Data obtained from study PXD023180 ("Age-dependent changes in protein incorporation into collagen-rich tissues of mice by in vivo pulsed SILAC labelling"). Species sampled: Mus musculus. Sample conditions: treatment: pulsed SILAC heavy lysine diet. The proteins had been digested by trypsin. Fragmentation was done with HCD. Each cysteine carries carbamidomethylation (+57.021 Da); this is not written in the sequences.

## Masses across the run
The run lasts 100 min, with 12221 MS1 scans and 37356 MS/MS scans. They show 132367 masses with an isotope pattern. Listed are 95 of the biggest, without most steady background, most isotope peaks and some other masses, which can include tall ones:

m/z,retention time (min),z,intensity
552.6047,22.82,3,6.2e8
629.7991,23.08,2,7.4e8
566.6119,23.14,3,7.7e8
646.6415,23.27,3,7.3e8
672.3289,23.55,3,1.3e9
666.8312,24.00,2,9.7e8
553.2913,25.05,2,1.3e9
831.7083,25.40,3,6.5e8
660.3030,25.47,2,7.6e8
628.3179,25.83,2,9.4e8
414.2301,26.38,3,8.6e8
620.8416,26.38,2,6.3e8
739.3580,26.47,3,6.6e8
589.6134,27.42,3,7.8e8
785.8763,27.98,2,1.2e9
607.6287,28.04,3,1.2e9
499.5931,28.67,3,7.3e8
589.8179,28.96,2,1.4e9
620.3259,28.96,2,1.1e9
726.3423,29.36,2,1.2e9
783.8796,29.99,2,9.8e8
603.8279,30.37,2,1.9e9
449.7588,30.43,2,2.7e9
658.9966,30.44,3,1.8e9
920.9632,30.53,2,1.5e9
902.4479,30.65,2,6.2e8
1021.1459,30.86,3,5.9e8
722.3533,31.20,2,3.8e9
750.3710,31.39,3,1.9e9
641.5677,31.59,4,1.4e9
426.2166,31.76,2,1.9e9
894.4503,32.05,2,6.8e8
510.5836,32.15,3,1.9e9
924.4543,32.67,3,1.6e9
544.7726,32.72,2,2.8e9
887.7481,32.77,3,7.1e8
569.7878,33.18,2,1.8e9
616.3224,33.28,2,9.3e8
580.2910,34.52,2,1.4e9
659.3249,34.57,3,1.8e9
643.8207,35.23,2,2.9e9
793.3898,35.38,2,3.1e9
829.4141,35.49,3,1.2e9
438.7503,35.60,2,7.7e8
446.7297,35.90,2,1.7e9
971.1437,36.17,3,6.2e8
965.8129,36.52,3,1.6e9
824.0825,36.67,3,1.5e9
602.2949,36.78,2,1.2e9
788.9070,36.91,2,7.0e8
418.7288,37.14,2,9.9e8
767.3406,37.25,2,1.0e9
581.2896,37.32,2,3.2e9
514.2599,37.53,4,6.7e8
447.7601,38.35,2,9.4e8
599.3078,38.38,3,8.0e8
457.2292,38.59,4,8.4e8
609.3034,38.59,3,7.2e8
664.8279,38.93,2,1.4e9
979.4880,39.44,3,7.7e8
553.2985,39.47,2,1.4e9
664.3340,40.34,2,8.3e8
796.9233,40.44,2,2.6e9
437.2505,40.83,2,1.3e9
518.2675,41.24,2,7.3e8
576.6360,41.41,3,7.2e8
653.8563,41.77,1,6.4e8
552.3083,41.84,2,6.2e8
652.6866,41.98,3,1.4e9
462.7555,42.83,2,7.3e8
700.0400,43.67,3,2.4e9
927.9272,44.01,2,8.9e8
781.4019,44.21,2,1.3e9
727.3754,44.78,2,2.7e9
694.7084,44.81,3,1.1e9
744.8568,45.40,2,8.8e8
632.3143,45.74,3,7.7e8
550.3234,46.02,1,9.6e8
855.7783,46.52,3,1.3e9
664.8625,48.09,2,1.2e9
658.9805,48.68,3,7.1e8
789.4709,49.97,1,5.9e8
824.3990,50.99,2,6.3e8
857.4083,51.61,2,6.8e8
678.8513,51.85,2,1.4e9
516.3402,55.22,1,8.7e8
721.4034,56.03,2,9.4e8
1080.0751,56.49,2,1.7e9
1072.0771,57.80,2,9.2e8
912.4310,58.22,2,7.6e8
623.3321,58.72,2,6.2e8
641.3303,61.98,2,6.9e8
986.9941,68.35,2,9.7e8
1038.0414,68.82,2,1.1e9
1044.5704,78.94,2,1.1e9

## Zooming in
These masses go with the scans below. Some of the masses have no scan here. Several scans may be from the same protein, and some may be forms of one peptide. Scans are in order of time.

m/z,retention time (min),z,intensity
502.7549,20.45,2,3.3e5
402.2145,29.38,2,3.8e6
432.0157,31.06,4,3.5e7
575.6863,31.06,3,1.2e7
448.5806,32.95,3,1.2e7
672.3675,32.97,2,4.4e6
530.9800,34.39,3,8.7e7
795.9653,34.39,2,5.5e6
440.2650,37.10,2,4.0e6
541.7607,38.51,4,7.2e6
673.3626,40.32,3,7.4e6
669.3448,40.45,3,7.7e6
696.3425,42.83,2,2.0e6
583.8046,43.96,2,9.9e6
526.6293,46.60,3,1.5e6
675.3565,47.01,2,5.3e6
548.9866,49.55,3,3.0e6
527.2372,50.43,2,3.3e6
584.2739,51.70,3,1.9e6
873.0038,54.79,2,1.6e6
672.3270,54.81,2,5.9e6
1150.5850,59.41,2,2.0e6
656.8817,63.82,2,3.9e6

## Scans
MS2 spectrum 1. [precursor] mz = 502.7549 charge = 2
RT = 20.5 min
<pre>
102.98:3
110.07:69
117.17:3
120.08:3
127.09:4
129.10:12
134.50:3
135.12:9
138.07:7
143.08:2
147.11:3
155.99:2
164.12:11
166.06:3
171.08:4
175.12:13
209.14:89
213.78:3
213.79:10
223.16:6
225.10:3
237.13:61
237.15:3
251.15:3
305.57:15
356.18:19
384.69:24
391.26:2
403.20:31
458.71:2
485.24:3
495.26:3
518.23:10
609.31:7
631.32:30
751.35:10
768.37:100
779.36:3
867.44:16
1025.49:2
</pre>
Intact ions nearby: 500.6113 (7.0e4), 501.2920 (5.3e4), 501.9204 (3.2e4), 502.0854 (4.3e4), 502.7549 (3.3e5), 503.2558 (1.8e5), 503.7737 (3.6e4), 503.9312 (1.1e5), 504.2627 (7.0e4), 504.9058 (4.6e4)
Ion assignments: 175.12 is y1 +R, 403.20 is y3 +NN, 518.23 is y4 +D, 631.32 is y5 +L, 768.37 is y6 +H, 384.69 is y6^2, 867.44 is y7 +V, 237.13 is b2 +HV, 751.35 is y6-NH3, 356.18 is b3-H2O, 209.14 is a2, 223.16 is internal-HL-CO, 251.15 is internal-HL, 110.07 is imm(H)
Possible peptides:
1. HVHLDNNR (very high)
From: Chondroadherin (Chad, O55226)

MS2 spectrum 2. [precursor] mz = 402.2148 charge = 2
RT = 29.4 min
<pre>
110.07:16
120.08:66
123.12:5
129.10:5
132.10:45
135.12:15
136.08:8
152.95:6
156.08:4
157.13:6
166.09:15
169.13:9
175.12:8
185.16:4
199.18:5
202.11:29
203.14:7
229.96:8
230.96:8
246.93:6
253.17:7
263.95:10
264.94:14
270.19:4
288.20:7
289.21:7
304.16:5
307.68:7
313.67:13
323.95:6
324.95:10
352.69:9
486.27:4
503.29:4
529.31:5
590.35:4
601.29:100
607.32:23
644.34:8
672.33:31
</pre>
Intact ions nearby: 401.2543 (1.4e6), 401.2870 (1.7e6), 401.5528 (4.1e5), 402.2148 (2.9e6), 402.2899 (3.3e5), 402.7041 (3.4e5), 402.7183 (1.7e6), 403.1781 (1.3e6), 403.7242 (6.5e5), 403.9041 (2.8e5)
Ion assignments: 132.10 is y1 +L, 203.14 is y2 +A, 270.19 is b2 +IR, 486.27 is b4 +DT, 601.29 is b5 +D, 672.33 is b6 +A, 253.17 is b2-NH3, 644.34 is a6
Possible peptides:
1. IRDTDAL (high)
From: Chondroadherin (Chad, O55226)

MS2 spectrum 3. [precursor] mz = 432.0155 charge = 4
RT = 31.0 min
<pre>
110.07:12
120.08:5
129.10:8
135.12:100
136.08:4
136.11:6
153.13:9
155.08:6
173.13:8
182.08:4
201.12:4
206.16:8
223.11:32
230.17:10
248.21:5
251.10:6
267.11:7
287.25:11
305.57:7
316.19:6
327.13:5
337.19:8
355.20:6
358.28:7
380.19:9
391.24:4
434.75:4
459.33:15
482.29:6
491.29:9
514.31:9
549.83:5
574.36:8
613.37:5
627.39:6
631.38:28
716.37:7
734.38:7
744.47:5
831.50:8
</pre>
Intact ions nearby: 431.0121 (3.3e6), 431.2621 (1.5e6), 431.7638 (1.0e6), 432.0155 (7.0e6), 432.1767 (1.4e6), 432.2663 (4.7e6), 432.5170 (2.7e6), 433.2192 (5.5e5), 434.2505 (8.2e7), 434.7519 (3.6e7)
Ion assignments: 153.13 is y1 +K[Label:13C(6)], 287.25 is y2 +K[Label:13C(6)], 358.28 is y3 +A, 459.33 is y4 +T, 230.17 is y4^2, 574.36 is y5 +D, 631.38 is y6 +G, 316.19 is y6^2, 744.47 is y7 +I, 831.50 is y8 +S, 549.83 is y11^2 +PGL, 248.21 is b2 +IK[Label:13C(6)], 627.39 is b5 +IEH, 391.24 is b7^2 +PG, 491.29 is b9^2 +LS, 135.12 is y1-H2O, 136.11 is y1-NH3, 613.37 is y6-H2O, 482.29 is b9-H2O^2, 355.20 is internal-PGLS, 380.19 is internal-IEH, 514.31 is internal-K[Label:13C(6)]IEH, 110.07 is imm(H)
Possible peptides:
1. IK[Label:13C(6)]IEHPGLSIGDTAK[Label:13C(6)]K[Label:13C(6)] (very high)
From: High mobility group protein B2 (Hmgb2, P30681)

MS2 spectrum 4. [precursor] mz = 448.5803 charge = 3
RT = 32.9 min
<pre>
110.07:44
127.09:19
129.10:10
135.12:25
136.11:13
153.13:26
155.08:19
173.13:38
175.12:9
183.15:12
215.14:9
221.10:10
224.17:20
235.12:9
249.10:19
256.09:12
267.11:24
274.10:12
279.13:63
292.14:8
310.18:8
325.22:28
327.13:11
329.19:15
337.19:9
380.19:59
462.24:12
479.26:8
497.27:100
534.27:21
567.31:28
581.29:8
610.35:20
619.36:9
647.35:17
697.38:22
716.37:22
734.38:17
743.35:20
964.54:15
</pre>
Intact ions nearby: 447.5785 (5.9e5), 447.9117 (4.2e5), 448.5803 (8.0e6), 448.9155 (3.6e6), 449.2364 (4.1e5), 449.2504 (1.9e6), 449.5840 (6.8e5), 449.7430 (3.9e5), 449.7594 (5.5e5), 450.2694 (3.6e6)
Ion assignments: 153.13 is y1 +K[Label:13C(6)], 224.17 is y2 +A, 325.22 is y3 +T, 497.27 is y5 +GD, 610.35 is y6 +I, 697.38 is y7 +S, 964.54 is y10 +PGL, 380.19 is b3 +IEH, 534.27 is b5 +PG, 647.35 is b6 +L, 734.38 is b7 +S, 135.12 is y1-H2O, 136.11 is y1-NH3, 479.26 is y5-H2O, 716.37 is b7-H2O, 215.14 is a2, 619.36 is a6, 127.09 is internal-PG-CO, 155.08 is internal-PG, 235.12 is internal-HP, 249.10 is internal-EH-H2O, 256.09 is internal-GDT-H2O, 267.11 is internal-EH, 274.10 is internal-GDT, 292.14 is internal-HPG, 110.07 is imm(H)
Possible peptides:
1. IEHPGLSIGDTAK[Label:13C(6)] (very high)
From: High mobility group protein B2 (Hmgb2, P30681)

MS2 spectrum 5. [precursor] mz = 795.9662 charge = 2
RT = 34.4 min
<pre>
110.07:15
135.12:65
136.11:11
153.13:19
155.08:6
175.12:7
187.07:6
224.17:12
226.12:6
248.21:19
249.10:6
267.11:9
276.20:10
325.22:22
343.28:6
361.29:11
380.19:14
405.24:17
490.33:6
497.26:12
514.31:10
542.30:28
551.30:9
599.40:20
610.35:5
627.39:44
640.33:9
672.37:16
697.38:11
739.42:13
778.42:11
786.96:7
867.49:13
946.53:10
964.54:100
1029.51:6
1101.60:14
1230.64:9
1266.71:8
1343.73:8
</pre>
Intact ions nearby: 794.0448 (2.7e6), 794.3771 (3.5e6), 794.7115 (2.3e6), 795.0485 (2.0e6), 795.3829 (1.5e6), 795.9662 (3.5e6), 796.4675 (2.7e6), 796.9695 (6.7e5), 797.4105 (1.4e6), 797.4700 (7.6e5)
Against scan 3, the neutral mass is about 134.12 Da lighter. Recurring here: scan 3's b2, b5 and y1. Moved by the same mass: that scan's y3 to 224.17 (y2 here), y4 to 325.22 (y3 here), y6 to 497.26 (y5 here), y7 to 610.35 (y6 here), y8 to 697.38 (y7 here).
Ion assignments: 153.13 is y1 +K[Label:13C(6)], 224.17 is y2 +A, 325.22 is y3 +T, 497.26 is y5 +GD, 610.35 is y6 +I, 697.38 is y7 +S, 867.49 is y9 +GL, 964.54 is y10 +P, 1101.60 is y11 +H, 551.30 is y11^2, 1230.64 is y12 +E, 1343.73 is y13 +I, 672.37 is y13^2, 739.42 is y14^2 +K[Label:13C(6)], 248.21 is b2 +IK[Label:13C(6)], 361.29 is b3 +I, 490.33 is b4 +E, 627.39 is b5 +H, 1266.71 is b12, 135.12 is y1-H2O, 136.11 is y1-NH3, 946.53 is y10-H2O, 542.30 is y11-H2O^2, 343.28 is b3-H2O, 599.40 is a5, 786.96 is precursor-H2O^2, 155.08 is internal-PG, 249.10 is internal-EH-H2O, 267.11 is internal-EH, 380.19 is internal-IEH, 514.31 is internal-K[Label:13C(6)]IEH, 110.07 is imm(H)
Possible peptides:
1. IK[Label:13C(6)]IEHPGLSIGDTAK[Label:13C(6)] (very high)
From: High mobility group protein B2 (Hmgb2, P30681)

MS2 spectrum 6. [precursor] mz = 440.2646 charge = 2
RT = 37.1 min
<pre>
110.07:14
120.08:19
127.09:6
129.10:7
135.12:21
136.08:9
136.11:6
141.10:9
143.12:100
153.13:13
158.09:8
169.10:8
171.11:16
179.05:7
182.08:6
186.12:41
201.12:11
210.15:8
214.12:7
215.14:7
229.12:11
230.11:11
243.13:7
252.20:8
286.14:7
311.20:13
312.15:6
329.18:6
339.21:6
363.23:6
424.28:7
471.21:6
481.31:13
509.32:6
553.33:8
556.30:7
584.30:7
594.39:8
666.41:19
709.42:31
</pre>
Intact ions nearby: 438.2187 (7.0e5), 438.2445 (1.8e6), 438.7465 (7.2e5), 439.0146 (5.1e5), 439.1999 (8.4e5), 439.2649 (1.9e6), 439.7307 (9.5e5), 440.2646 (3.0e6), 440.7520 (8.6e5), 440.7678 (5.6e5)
Ion assignments: 153.13 is y1 +K[Label:13C(6)], 210.15 is y2 +G, 311.20 is y3 +T, 424.28 is y4 +L, 553.33 is y5 +E, 666.41 is y6 +L, 214.12 is b2 +NV, 135.12 is y1-H2O, 136.11 is y1-NH3, 186.12 is a2
Possible peptides:
1. NVLELTGK[Label:13C(6)] (very high)
From: Glutamine amidotransferase-like class 1 domain-containing protein 3, mitochondrial (Gatd3, Q9D172)

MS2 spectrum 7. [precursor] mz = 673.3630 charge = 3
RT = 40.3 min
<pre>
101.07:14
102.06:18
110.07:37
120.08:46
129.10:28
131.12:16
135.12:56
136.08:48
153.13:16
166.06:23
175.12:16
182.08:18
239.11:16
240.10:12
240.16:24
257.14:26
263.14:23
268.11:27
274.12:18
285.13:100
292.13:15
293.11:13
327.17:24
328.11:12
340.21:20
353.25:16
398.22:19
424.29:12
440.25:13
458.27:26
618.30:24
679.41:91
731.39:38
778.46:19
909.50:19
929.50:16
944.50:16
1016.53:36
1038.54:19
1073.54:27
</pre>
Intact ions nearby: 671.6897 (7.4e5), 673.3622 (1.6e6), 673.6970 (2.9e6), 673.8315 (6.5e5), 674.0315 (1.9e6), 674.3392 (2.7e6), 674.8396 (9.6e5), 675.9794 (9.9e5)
Ion assignments: 153.13 is y1 +K[Label:13C(6)], 240.16 is y2 +S, 353.25 is y3 +L, 424.29 is y4 +A, 679.41 is y7 +PSA, 340.21 is y7^2, 929.50 is y9 +SY, 1016.53 is y10 +S, 285.13 is b2 +FH, 398.22 is b3 +L, 135.12 is y1-H2O, 257.14 is a2, 327.17 is internal-PSAA, 440.25 is internal-PSAAL, 101.07 is imm(Q), 110.07 is imm(H), 120.08 is imm(F), 136.08 is imm(Y)
Possible peptides:
1. FHLDK[Label:13C(6)]NQLSSYPSAALSK[Label:13C(6)] (very high)
From: Chondroadherin (Chad, O55226)

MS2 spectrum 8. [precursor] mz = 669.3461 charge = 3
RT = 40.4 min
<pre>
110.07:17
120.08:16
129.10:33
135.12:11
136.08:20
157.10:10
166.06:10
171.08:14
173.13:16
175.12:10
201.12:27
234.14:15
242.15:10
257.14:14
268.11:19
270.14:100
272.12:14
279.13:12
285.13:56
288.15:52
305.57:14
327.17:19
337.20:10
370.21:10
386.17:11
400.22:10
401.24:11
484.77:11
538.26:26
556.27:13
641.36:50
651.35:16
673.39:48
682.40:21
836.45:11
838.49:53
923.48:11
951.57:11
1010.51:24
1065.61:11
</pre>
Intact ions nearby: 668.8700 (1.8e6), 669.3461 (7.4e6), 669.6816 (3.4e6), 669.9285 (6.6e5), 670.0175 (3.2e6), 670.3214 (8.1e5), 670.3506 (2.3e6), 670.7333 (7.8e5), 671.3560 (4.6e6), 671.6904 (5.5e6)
Ion assignments: 234.14 is y2 +SK, 673.39 is y7, 337.20 is y7^2, 836.45 is y8 +Y, 923.48 is y9 +S, 1010.51 is y10 +S, 285.13 is b2 +FH, 129.10 is y1-H2O, 401.24 is y4-NH3, 201.12 is y4-NH3^2, 257.14 is a2, 270.14 is internal-LSS-H2O, 288.15 is internal-LSS, 327.17 is internal-PSAA, 110.07 is imm(H), 120.08 is imm(F), 136.08 is imm(Y)
Possible peptides:
1. FHLDKNQLSSYPSAALSK (high)
From: Chondroadherin (Chad, O55226)

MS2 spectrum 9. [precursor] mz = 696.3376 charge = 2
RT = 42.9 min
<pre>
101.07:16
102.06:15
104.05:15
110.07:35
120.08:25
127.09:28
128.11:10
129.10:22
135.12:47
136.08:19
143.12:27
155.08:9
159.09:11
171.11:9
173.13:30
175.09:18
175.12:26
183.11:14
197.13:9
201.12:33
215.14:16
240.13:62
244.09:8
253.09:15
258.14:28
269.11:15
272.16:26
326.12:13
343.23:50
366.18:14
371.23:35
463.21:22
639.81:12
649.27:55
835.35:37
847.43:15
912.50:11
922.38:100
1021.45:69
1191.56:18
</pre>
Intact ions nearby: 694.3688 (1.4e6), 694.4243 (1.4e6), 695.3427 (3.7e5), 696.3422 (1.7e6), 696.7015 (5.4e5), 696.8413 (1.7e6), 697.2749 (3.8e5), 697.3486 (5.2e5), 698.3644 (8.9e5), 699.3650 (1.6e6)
Ion assignments: 175.12 is y1 +R, 463.21 is y4 +GCA, 649.27 is y6 +GE, 835.35 is y7 +W, 922.38 is y8 +S, 1021.45 is y9 +V, 1191.56 is y11 +GI, 201.12 is b2 +VT, 258.14 is b3 +G, 371.23 is b4 +I, 183.11 is b2-H2O, 240.13 is b3-H2O, 173.13 is a2, 343.23 is a4, 143.12 is internal-GI-CO, 171.11 is internal-GI, 244.09 is internal-GEG, 272.16 is internal-TGI, 102.06 is imm(E), 159.09 is imm(W)
Possible peptides:
1. VTGIVSWGEGCAR (very high)
From: Coagulation factor X (F10, O88947)

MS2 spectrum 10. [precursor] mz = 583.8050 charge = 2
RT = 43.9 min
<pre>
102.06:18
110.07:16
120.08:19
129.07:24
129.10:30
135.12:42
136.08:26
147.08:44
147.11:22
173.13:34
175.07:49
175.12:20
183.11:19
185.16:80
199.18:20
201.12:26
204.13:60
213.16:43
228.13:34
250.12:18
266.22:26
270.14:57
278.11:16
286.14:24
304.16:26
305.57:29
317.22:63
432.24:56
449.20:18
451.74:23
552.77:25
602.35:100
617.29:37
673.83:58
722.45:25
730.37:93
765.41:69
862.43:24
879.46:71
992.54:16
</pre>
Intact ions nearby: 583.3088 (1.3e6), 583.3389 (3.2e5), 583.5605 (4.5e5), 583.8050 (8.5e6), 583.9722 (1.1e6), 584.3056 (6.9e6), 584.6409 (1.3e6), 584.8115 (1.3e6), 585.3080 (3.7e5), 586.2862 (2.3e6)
Ion assignments: 147.11 is y1 +K, 204.13 is y2 +G, 317.22 is y3 +L, 432.24 is y4 +D, 602.35 is y6 +GI, 765.41 is y7 +Y, 879.46 is y8 +N, 992.54 is y9 +L, 175.07 is b2 +SS, 129.10 is y1-H2O, 862.43 is y8-NH3, 270.14 is b3-H2O, 147.08 is a2, 173.13 is internal-SL-CO, 183.11 is internal-SL-H2O, 201.12 is internal-SL, 228.13 is internal-LN, 250.12 is internal-NY-CO, 278.11 is internal-NY, 286.14 is internal-GID, 449.20 is internal-YGID, 136.08 is imm(Y)
Possible peptides:
1. SSLNYGIDLGK (very high)
From: Collagen triple helix repeat-containing protein 1 (Cthrc1, Q9D1D6)

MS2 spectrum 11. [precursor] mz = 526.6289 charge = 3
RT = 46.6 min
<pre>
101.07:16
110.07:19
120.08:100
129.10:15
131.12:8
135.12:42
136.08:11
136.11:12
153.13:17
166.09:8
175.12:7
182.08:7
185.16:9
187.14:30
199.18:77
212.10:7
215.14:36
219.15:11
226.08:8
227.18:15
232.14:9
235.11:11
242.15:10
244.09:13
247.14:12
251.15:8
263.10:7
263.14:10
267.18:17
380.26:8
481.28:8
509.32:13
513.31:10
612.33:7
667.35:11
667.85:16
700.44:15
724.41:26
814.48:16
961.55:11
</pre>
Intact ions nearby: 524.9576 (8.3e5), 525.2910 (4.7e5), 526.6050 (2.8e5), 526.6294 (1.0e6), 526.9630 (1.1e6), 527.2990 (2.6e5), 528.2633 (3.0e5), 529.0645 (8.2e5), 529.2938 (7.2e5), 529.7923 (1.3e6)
Ion assignments: 153.13 is y1 +K[Label:13C(6)], 267.18 is y2 +N, 380.26 is y3 +L, 700.44 is y6 +GK[Label:13C(6)]E, 814.48 is y7 +N, 961.55 is y8 +F, 481.28 is y8^2, 612.33 is y10^2 +DF, 227.18 is b2 +LL, 135.12 is y1-H2O, 136.11 is y1-NH3, 667.35 is y11-H2O^2, 667.85 is y11-NH3^2, 199.18 is a2, 235.11 is internal-DF-CO, 242.15 is internal-LQ, 244.09 is internal-QD, 263.10 is internal-DF, 101.07 is imm(Q), 120.08 is imm(F)
Possible peptides:
1. LLQDFFNGK[Label:13C(6)]ELNK[Label:13C(6)] (very high)
From: Heat shock cognate 71 kDa protein (Hspa8, P63017) (or a close relative)

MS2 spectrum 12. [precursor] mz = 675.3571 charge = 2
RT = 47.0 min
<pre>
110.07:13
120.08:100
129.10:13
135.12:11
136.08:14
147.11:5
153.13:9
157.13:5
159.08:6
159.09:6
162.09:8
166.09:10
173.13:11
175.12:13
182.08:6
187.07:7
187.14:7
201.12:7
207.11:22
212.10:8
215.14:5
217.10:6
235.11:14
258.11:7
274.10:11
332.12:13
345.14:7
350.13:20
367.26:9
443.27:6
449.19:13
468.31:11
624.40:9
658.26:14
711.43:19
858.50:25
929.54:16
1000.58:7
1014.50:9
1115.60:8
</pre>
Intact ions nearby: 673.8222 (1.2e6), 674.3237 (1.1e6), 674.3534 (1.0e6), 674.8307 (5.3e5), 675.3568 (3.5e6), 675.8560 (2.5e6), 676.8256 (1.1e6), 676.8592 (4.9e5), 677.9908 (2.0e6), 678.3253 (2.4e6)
Ion assignments: 153.13 is y1 +K[Label:13C(6)], 367.26 is y3 +TL, 468.31 is y4 +T, 624.40 is y6 +GV, 711.43 is y7 +S, 858.50 is y8 +F, 929.54 is y9 +A, 1000.58 is y10 +A, 1115.60 is y11 +D, 235.11 is b2 +FS, 350.13 is b3 +D, 135.12 is y1-H2O, 217.10 is b2-H2O, 332.12 is b3-H2O, 207.11 is a2, 159.08 is internal-DA-CO, 173.13 is internal-VT-CO, 187.07 is internal-DA, 187.14 is internal-TL-CO, 201.12 is internal-VT, 215.14 is internal-TL, 258.11 is internal-DAA, 274.10 is internal-SDA, 345.14 is internal-SDAA, 120.08 is imm(F)
Possible peptides:
1. FSDAAFSGVTTLK[Label:13C(6)] (very high)
From: Chondroadherin (Chad, O55226)

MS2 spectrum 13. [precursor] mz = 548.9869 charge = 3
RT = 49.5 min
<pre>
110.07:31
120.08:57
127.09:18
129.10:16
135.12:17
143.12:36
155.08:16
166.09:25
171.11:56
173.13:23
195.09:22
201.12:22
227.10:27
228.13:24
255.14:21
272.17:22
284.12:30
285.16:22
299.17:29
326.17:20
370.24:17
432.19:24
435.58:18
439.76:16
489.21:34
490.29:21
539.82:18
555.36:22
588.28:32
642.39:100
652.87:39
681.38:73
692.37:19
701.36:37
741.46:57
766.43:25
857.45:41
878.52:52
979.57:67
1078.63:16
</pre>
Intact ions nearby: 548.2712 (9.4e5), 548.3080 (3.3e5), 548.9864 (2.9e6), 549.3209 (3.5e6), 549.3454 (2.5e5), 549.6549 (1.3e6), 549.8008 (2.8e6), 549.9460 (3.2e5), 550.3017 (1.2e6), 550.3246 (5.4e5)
Ion assignments: 272.17 is y2 +PR, 555.36 is y5 +GLL, 642.39 is y6 +S, 741.46 is y7 +V, 878.52 is y8 +H, 439.76 is y8^2, 979.57 is y9 +T, 490.29 is y9^2, 1078.63 is y10 +V, 539.82 is y10^2, 652.87 is y12^2 +PE, 681.38 is y13^2 +G, 766.43 is y15^2 +GL, 171.11 is b2 +LG, 255.14 is y2-NH3, 143.12 is a2, 127.09 is internal-GP-CO, 155.08 is internal-GP, 173.13 is internal-VT-CO, 201.12 is internal-VT, 227.10 is internal-PE, 228.13 is internal-GLG, 284.12 is internal-GPE, 326.17 is internal-PEV, 110.07 is imm(H)
Possible peptides:
1. LGLGPEVTHVSGLLPR (very high)
From: Matrix metalloproteinase-9 (Mmp9, P41245)

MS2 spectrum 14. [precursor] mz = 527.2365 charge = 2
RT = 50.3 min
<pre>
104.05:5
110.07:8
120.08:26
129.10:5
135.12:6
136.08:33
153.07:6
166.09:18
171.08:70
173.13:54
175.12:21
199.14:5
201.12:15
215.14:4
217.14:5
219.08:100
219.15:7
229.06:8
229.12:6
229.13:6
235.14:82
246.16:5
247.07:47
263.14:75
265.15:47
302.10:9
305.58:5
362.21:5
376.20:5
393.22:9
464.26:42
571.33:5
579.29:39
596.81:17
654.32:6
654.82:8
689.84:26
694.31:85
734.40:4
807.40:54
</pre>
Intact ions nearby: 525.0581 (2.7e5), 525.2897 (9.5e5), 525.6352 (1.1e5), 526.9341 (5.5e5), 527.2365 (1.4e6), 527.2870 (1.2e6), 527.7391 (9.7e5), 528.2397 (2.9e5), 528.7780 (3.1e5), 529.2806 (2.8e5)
Ion assignments: 175.12 is y1 +R, 246.16 is y2 +A, 393.22 is y3 +F, 464.26 is y4 +A, 579.29 is y5 +D, 694.31 is y6 +D, 807.40 is y7 +I, 247.07 is b2 +DM, 229.13 is y2-NH3, 376.20 is y3-NH3, 229.06 is b2-H2O, 219.08 is a2, 201.12 is internal-ID-CO, 229.12 is internal-ID, 302.10 is internal-DDA, 104.05 is imm(M), 120.08 is imm(F)
Possible peptides:
1. DMIDDAFAR (very high)
From: Matrix metalloproteinase-9 (Mmp9, P41245)

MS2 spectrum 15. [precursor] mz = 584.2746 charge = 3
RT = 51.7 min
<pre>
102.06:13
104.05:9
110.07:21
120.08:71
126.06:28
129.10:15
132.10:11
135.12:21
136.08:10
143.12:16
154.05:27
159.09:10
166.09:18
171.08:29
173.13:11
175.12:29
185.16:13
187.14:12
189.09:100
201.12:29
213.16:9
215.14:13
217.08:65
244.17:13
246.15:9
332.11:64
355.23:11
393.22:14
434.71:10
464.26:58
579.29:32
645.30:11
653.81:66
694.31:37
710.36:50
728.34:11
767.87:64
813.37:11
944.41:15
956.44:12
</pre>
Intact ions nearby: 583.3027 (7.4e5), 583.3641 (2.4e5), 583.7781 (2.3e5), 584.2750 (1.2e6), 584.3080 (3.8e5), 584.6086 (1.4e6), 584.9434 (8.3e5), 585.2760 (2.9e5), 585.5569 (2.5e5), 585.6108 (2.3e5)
Relative to scan 14, the neutral mass is about 697.34 Da heavier. The peaks in common include that scan's y1, y2, y3, y4, y5 and y6. Shifted by that mass: scan 14's b2 to 944.41 (b8 here).
Ion assignments: 175.12 is y1 +R, 246.15 is y2 +A, 393.22 is y3 +F, 464.26 is y4 +A, 579.29 is y5 +D, 694.31 is y6 +D, 653.81 is y11^2, 710.36 is y12^2 +L, 767.87 is y13^2 +D, 217.08 is b2 +SE, 332.11 is b3 +D, 813.37 is b7, 944.41 is b8 +M, 645.30 is y11-NH3^2, 189.09 is a2, 728.34 is internal-PRDMID, 102.06 is imm(E), 104.05 is imm(M), 120.08 is imm(F)
Possible peptides:
1. SEDLPRDMIDDAFAR (very high)
From: Matrix metalloproteinase-9 (Mmp9, P41245)

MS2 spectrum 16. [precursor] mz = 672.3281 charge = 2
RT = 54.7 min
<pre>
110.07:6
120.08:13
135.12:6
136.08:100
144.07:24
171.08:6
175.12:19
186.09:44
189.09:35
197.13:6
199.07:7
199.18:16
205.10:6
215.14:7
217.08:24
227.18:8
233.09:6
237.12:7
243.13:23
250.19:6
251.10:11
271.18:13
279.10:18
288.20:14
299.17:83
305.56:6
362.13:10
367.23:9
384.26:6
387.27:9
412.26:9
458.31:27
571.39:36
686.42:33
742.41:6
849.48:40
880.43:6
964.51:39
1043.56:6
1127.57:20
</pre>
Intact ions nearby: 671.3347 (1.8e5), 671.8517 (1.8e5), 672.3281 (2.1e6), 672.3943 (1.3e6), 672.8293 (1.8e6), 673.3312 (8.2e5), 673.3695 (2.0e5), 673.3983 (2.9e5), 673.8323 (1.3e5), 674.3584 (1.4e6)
Ion assignments: 175.12 is y1 +R, 288.20 is y2 +L, 387.27 is y3 +V, 458.31 is y4 +A, 571.39 is y5 +I, 686.42 is y6 +D, 849.48 is y7 +Y, 964.51 is y8 +D, 1127.57 is y9 +Y, 217.08 is b2 +DT, 271.18 is y2-NH3, 199.07 is b2-H2O, 362.13 is b3-H2O, 189.09 is a2, 251.10 is internal-YD-CO, 279.10 is internal-YD, 136.08 is imm(Y)
Possible peptides:
1. DTYDYDIAVLR (very high)
From: Coagulation factor X (F10, O88947)

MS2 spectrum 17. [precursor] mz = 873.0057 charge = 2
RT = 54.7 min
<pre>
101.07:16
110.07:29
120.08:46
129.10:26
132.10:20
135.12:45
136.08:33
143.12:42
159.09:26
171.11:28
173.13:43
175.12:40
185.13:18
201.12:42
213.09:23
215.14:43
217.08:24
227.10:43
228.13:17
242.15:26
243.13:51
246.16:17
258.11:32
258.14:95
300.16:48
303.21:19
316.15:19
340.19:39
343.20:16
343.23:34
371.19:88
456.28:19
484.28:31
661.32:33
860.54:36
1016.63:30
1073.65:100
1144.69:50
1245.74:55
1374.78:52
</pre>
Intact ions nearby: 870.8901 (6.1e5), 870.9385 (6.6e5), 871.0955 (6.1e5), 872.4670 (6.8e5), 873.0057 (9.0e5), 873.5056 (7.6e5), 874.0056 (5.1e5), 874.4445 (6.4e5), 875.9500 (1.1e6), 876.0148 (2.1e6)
Ion assignments: 175.12 is y1 +R, 303.21 is y2 +K, 860.54 is y7, 1016.63 is y9 +GV, 1073.65 is y10 +G, 1144.69 is y11 +A, 1245.74 is y12 +T, 1374.78 is y13 +E, 201.12 is b2 +SL, 258.14 is b3 +G, 173.13 is a2, 300.16 is internal-GIE
Possible peptides:
1. SLGIETAGGVMTVLIKR (high)
2. SLGLETAGGVMTVLIKR (very low)
The sequence fits with Ile and with Leu.
From: Heat shock cognate 71 kDa protein (Hspa8, P63017) (or a close relative)

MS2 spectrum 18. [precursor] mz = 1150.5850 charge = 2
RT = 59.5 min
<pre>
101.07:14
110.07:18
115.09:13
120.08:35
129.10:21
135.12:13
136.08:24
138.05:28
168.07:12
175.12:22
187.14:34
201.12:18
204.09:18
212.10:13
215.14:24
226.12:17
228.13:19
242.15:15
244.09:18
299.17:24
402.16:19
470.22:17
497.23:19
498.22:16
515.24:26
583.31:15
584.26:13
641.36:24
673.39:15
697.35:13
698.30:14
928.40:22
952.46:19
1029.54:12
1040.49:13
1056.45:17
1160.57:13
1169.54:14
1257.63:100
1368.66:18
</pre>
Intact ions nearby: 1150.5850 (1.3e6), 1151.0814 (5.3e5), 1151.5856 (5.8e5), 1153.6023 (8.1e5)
Ion assignments: 673.39 is y6, 1160.57 is y11, 1257.63 is y12 +P, 201.12 is b2 +LS, 515.24 is b5 +ENA, 129.10 is y1-H2O, 1368.66 is y13-NH3, 497.23 is b5-H2O, 498.22 is b5-NH3, 697.35 is b7-H2O, 299.17 is internal-NAL, 402.16 is internal-SENA, 470.22 is internal-PGSLD, 101.07 is imm(Q)
Possible peptides:
1. LSENALSSLQPGSLDDVENLAK (low)
From: Chondroadherin (Chad, O55226), if the peptide is right

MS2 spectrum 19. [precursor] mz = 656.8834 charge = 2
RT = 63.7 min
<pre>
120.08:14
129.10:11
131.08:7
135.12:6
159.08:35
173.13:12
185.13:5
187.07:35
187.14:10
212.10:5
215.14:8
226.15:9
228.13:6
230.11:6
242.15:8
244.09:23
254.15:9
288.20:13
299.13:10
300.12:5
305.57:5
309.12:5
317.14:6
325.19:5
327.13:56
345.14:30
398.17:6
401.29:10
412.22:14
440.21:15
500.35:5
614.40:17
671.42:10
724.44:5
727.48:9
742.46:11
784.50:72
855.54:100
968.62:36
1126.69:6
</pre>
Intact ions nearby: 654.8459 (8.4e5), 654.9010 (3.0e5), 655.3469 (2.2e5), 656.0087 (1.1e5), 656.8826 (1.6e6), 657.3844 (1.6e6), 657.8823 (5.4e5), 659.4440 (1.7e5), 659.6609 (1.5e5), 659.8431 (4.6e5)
Ion assignments: 288.20 is y2 +RI, 401.29 is y3 +L, 500.35 is y4 +V, 614.40 is y5 +N, 727.48 is y6 +L, 784.50 is y7 +G, 855.54 is y8 +A, 968.62 is y9 +I, 1126.69 is y11 +GT, 187.07 is b2 +DA, 244.09 is b3 +G, 345.14 is b4 +T, 327.13 is b4-H2O, 440.21 is b5-H2O, 159.08 is a2, 317.14 is a4, 185.13 is internal-IA, 187.14 is internal-TI-CO, 212.10 is internal-AGT-H2O, 215.14 is internal-TI, 228.13 is internal-LN, 230.11 is internal-AGT, 242.15 is internal-IAG
Possible peptides:
1. DAGTIAGLNVLRI (very high)
From: Heat shock cognate 71 kDa protein (Hspa8, P63017)

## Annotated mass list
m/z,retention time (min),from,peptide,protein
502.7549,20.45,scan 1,HVHLDNNR,Chad
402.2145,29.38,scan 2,IRDTDAL,Chad
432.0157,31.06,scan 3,IK[Label:13C(6)]IEHPGLSIGDTAK[Label:13C(6)]K[Label:13C(6)],Hmgb2
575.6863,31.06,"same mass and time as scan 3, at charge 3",IK[Label:13C(6)]IEHPGLSIGDTAK[Label:13C(6)]K[Label:13C(6)],Hmgb2
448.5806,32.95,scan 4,IEHPGLSIGDTAK[Label:13C(6)],Hmgb2
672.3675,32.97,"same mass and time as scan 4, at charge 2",IEHPGLSIGDTAK[Label:13C(6)],Hmgb2
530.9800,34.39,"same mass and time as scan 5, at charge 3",IK[Label:13C(6)]IEHPGLSIGDTAK[Label:13C(6)],Hmgb2
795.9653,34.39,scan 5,IK[Label:13C(6)]IEHPGLSIGDTAK[Label:13C(6)],Hmgb2
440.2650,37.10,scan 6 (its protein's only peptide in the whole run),NVLELTGK[Label:13C(6)],Gatd3 (rests on one peptide)
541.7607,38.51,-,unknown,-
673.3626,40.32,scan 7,FHLDK[Label:13C(6)]NQLSSYPSAALSK[Label:13C(6)],Chad
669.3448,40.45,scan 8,FHLDKNQLSSYPSAALSK,Chad
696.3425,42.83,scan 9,VTGIVSWGEGCAR,F10
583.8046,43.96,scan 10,SSLNYGIDLGK,Cthrc1
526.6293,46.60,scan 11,LLQDFFNGK[Label:13C(6)]ELNK[Label:13C(6)],Hspa8 (or a close relative)
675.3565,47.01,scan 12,FSDAAFSGVTTLK[Label:13C(6)],Chad
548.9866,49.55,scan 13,LGLGPEVTHVSGLLPR,Mmp9
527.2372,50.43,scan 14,DMIDDAFAR,Mmp9
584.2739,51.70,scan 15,SEDLPRDMIDDAFAR,Mmp9
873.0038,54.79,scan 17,SLGIETAGGVMTVLIKR,Hspa8 (or a close relative)
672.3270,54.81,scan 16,DTYDYDIAVLR,F10
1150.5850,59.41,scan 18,LSENALSSLQPGSLDDVENLAK (uncertain),"Chad, if the peptide is right"
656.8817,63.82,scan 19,DAGTIAGLNVLRI,Hspa8

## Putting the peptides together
- Scans 1, 2, 7, 8 and 12: 4 peptides of Chondroadherin (Chad, O55226). These scans cover residues 199-216, 258-278 and 336-342 of its 358 residues. Scan 18 may belong here too.
- Scans 3, 4 and 5: 3 peptides of High mobility group protein B2 (Hmgb2, P30681). These scans cover residues 113-128 of its 210 residues.
- Scans 9 and 16: 2 peptides of Coagulation factor X (F10, O88947). These scans cover residues 314-324 and 430-442 of its 481 residues.
- Scans 11, 17 and 19: 3 peptides of Heat shock cognate 71 kDa protein (Hspa8, P63017). These scans cover residues 160-172, 349-361 and 400-416 of its 646 residues. 2 of the peptides could also come from a close relative.
- Scans 13, 14 and 15: 3 peptides of Matrix metalloproteinase-9 (Mmp9, P41245). These scans cover residues 129-143 and 622-637 of its 730 residues.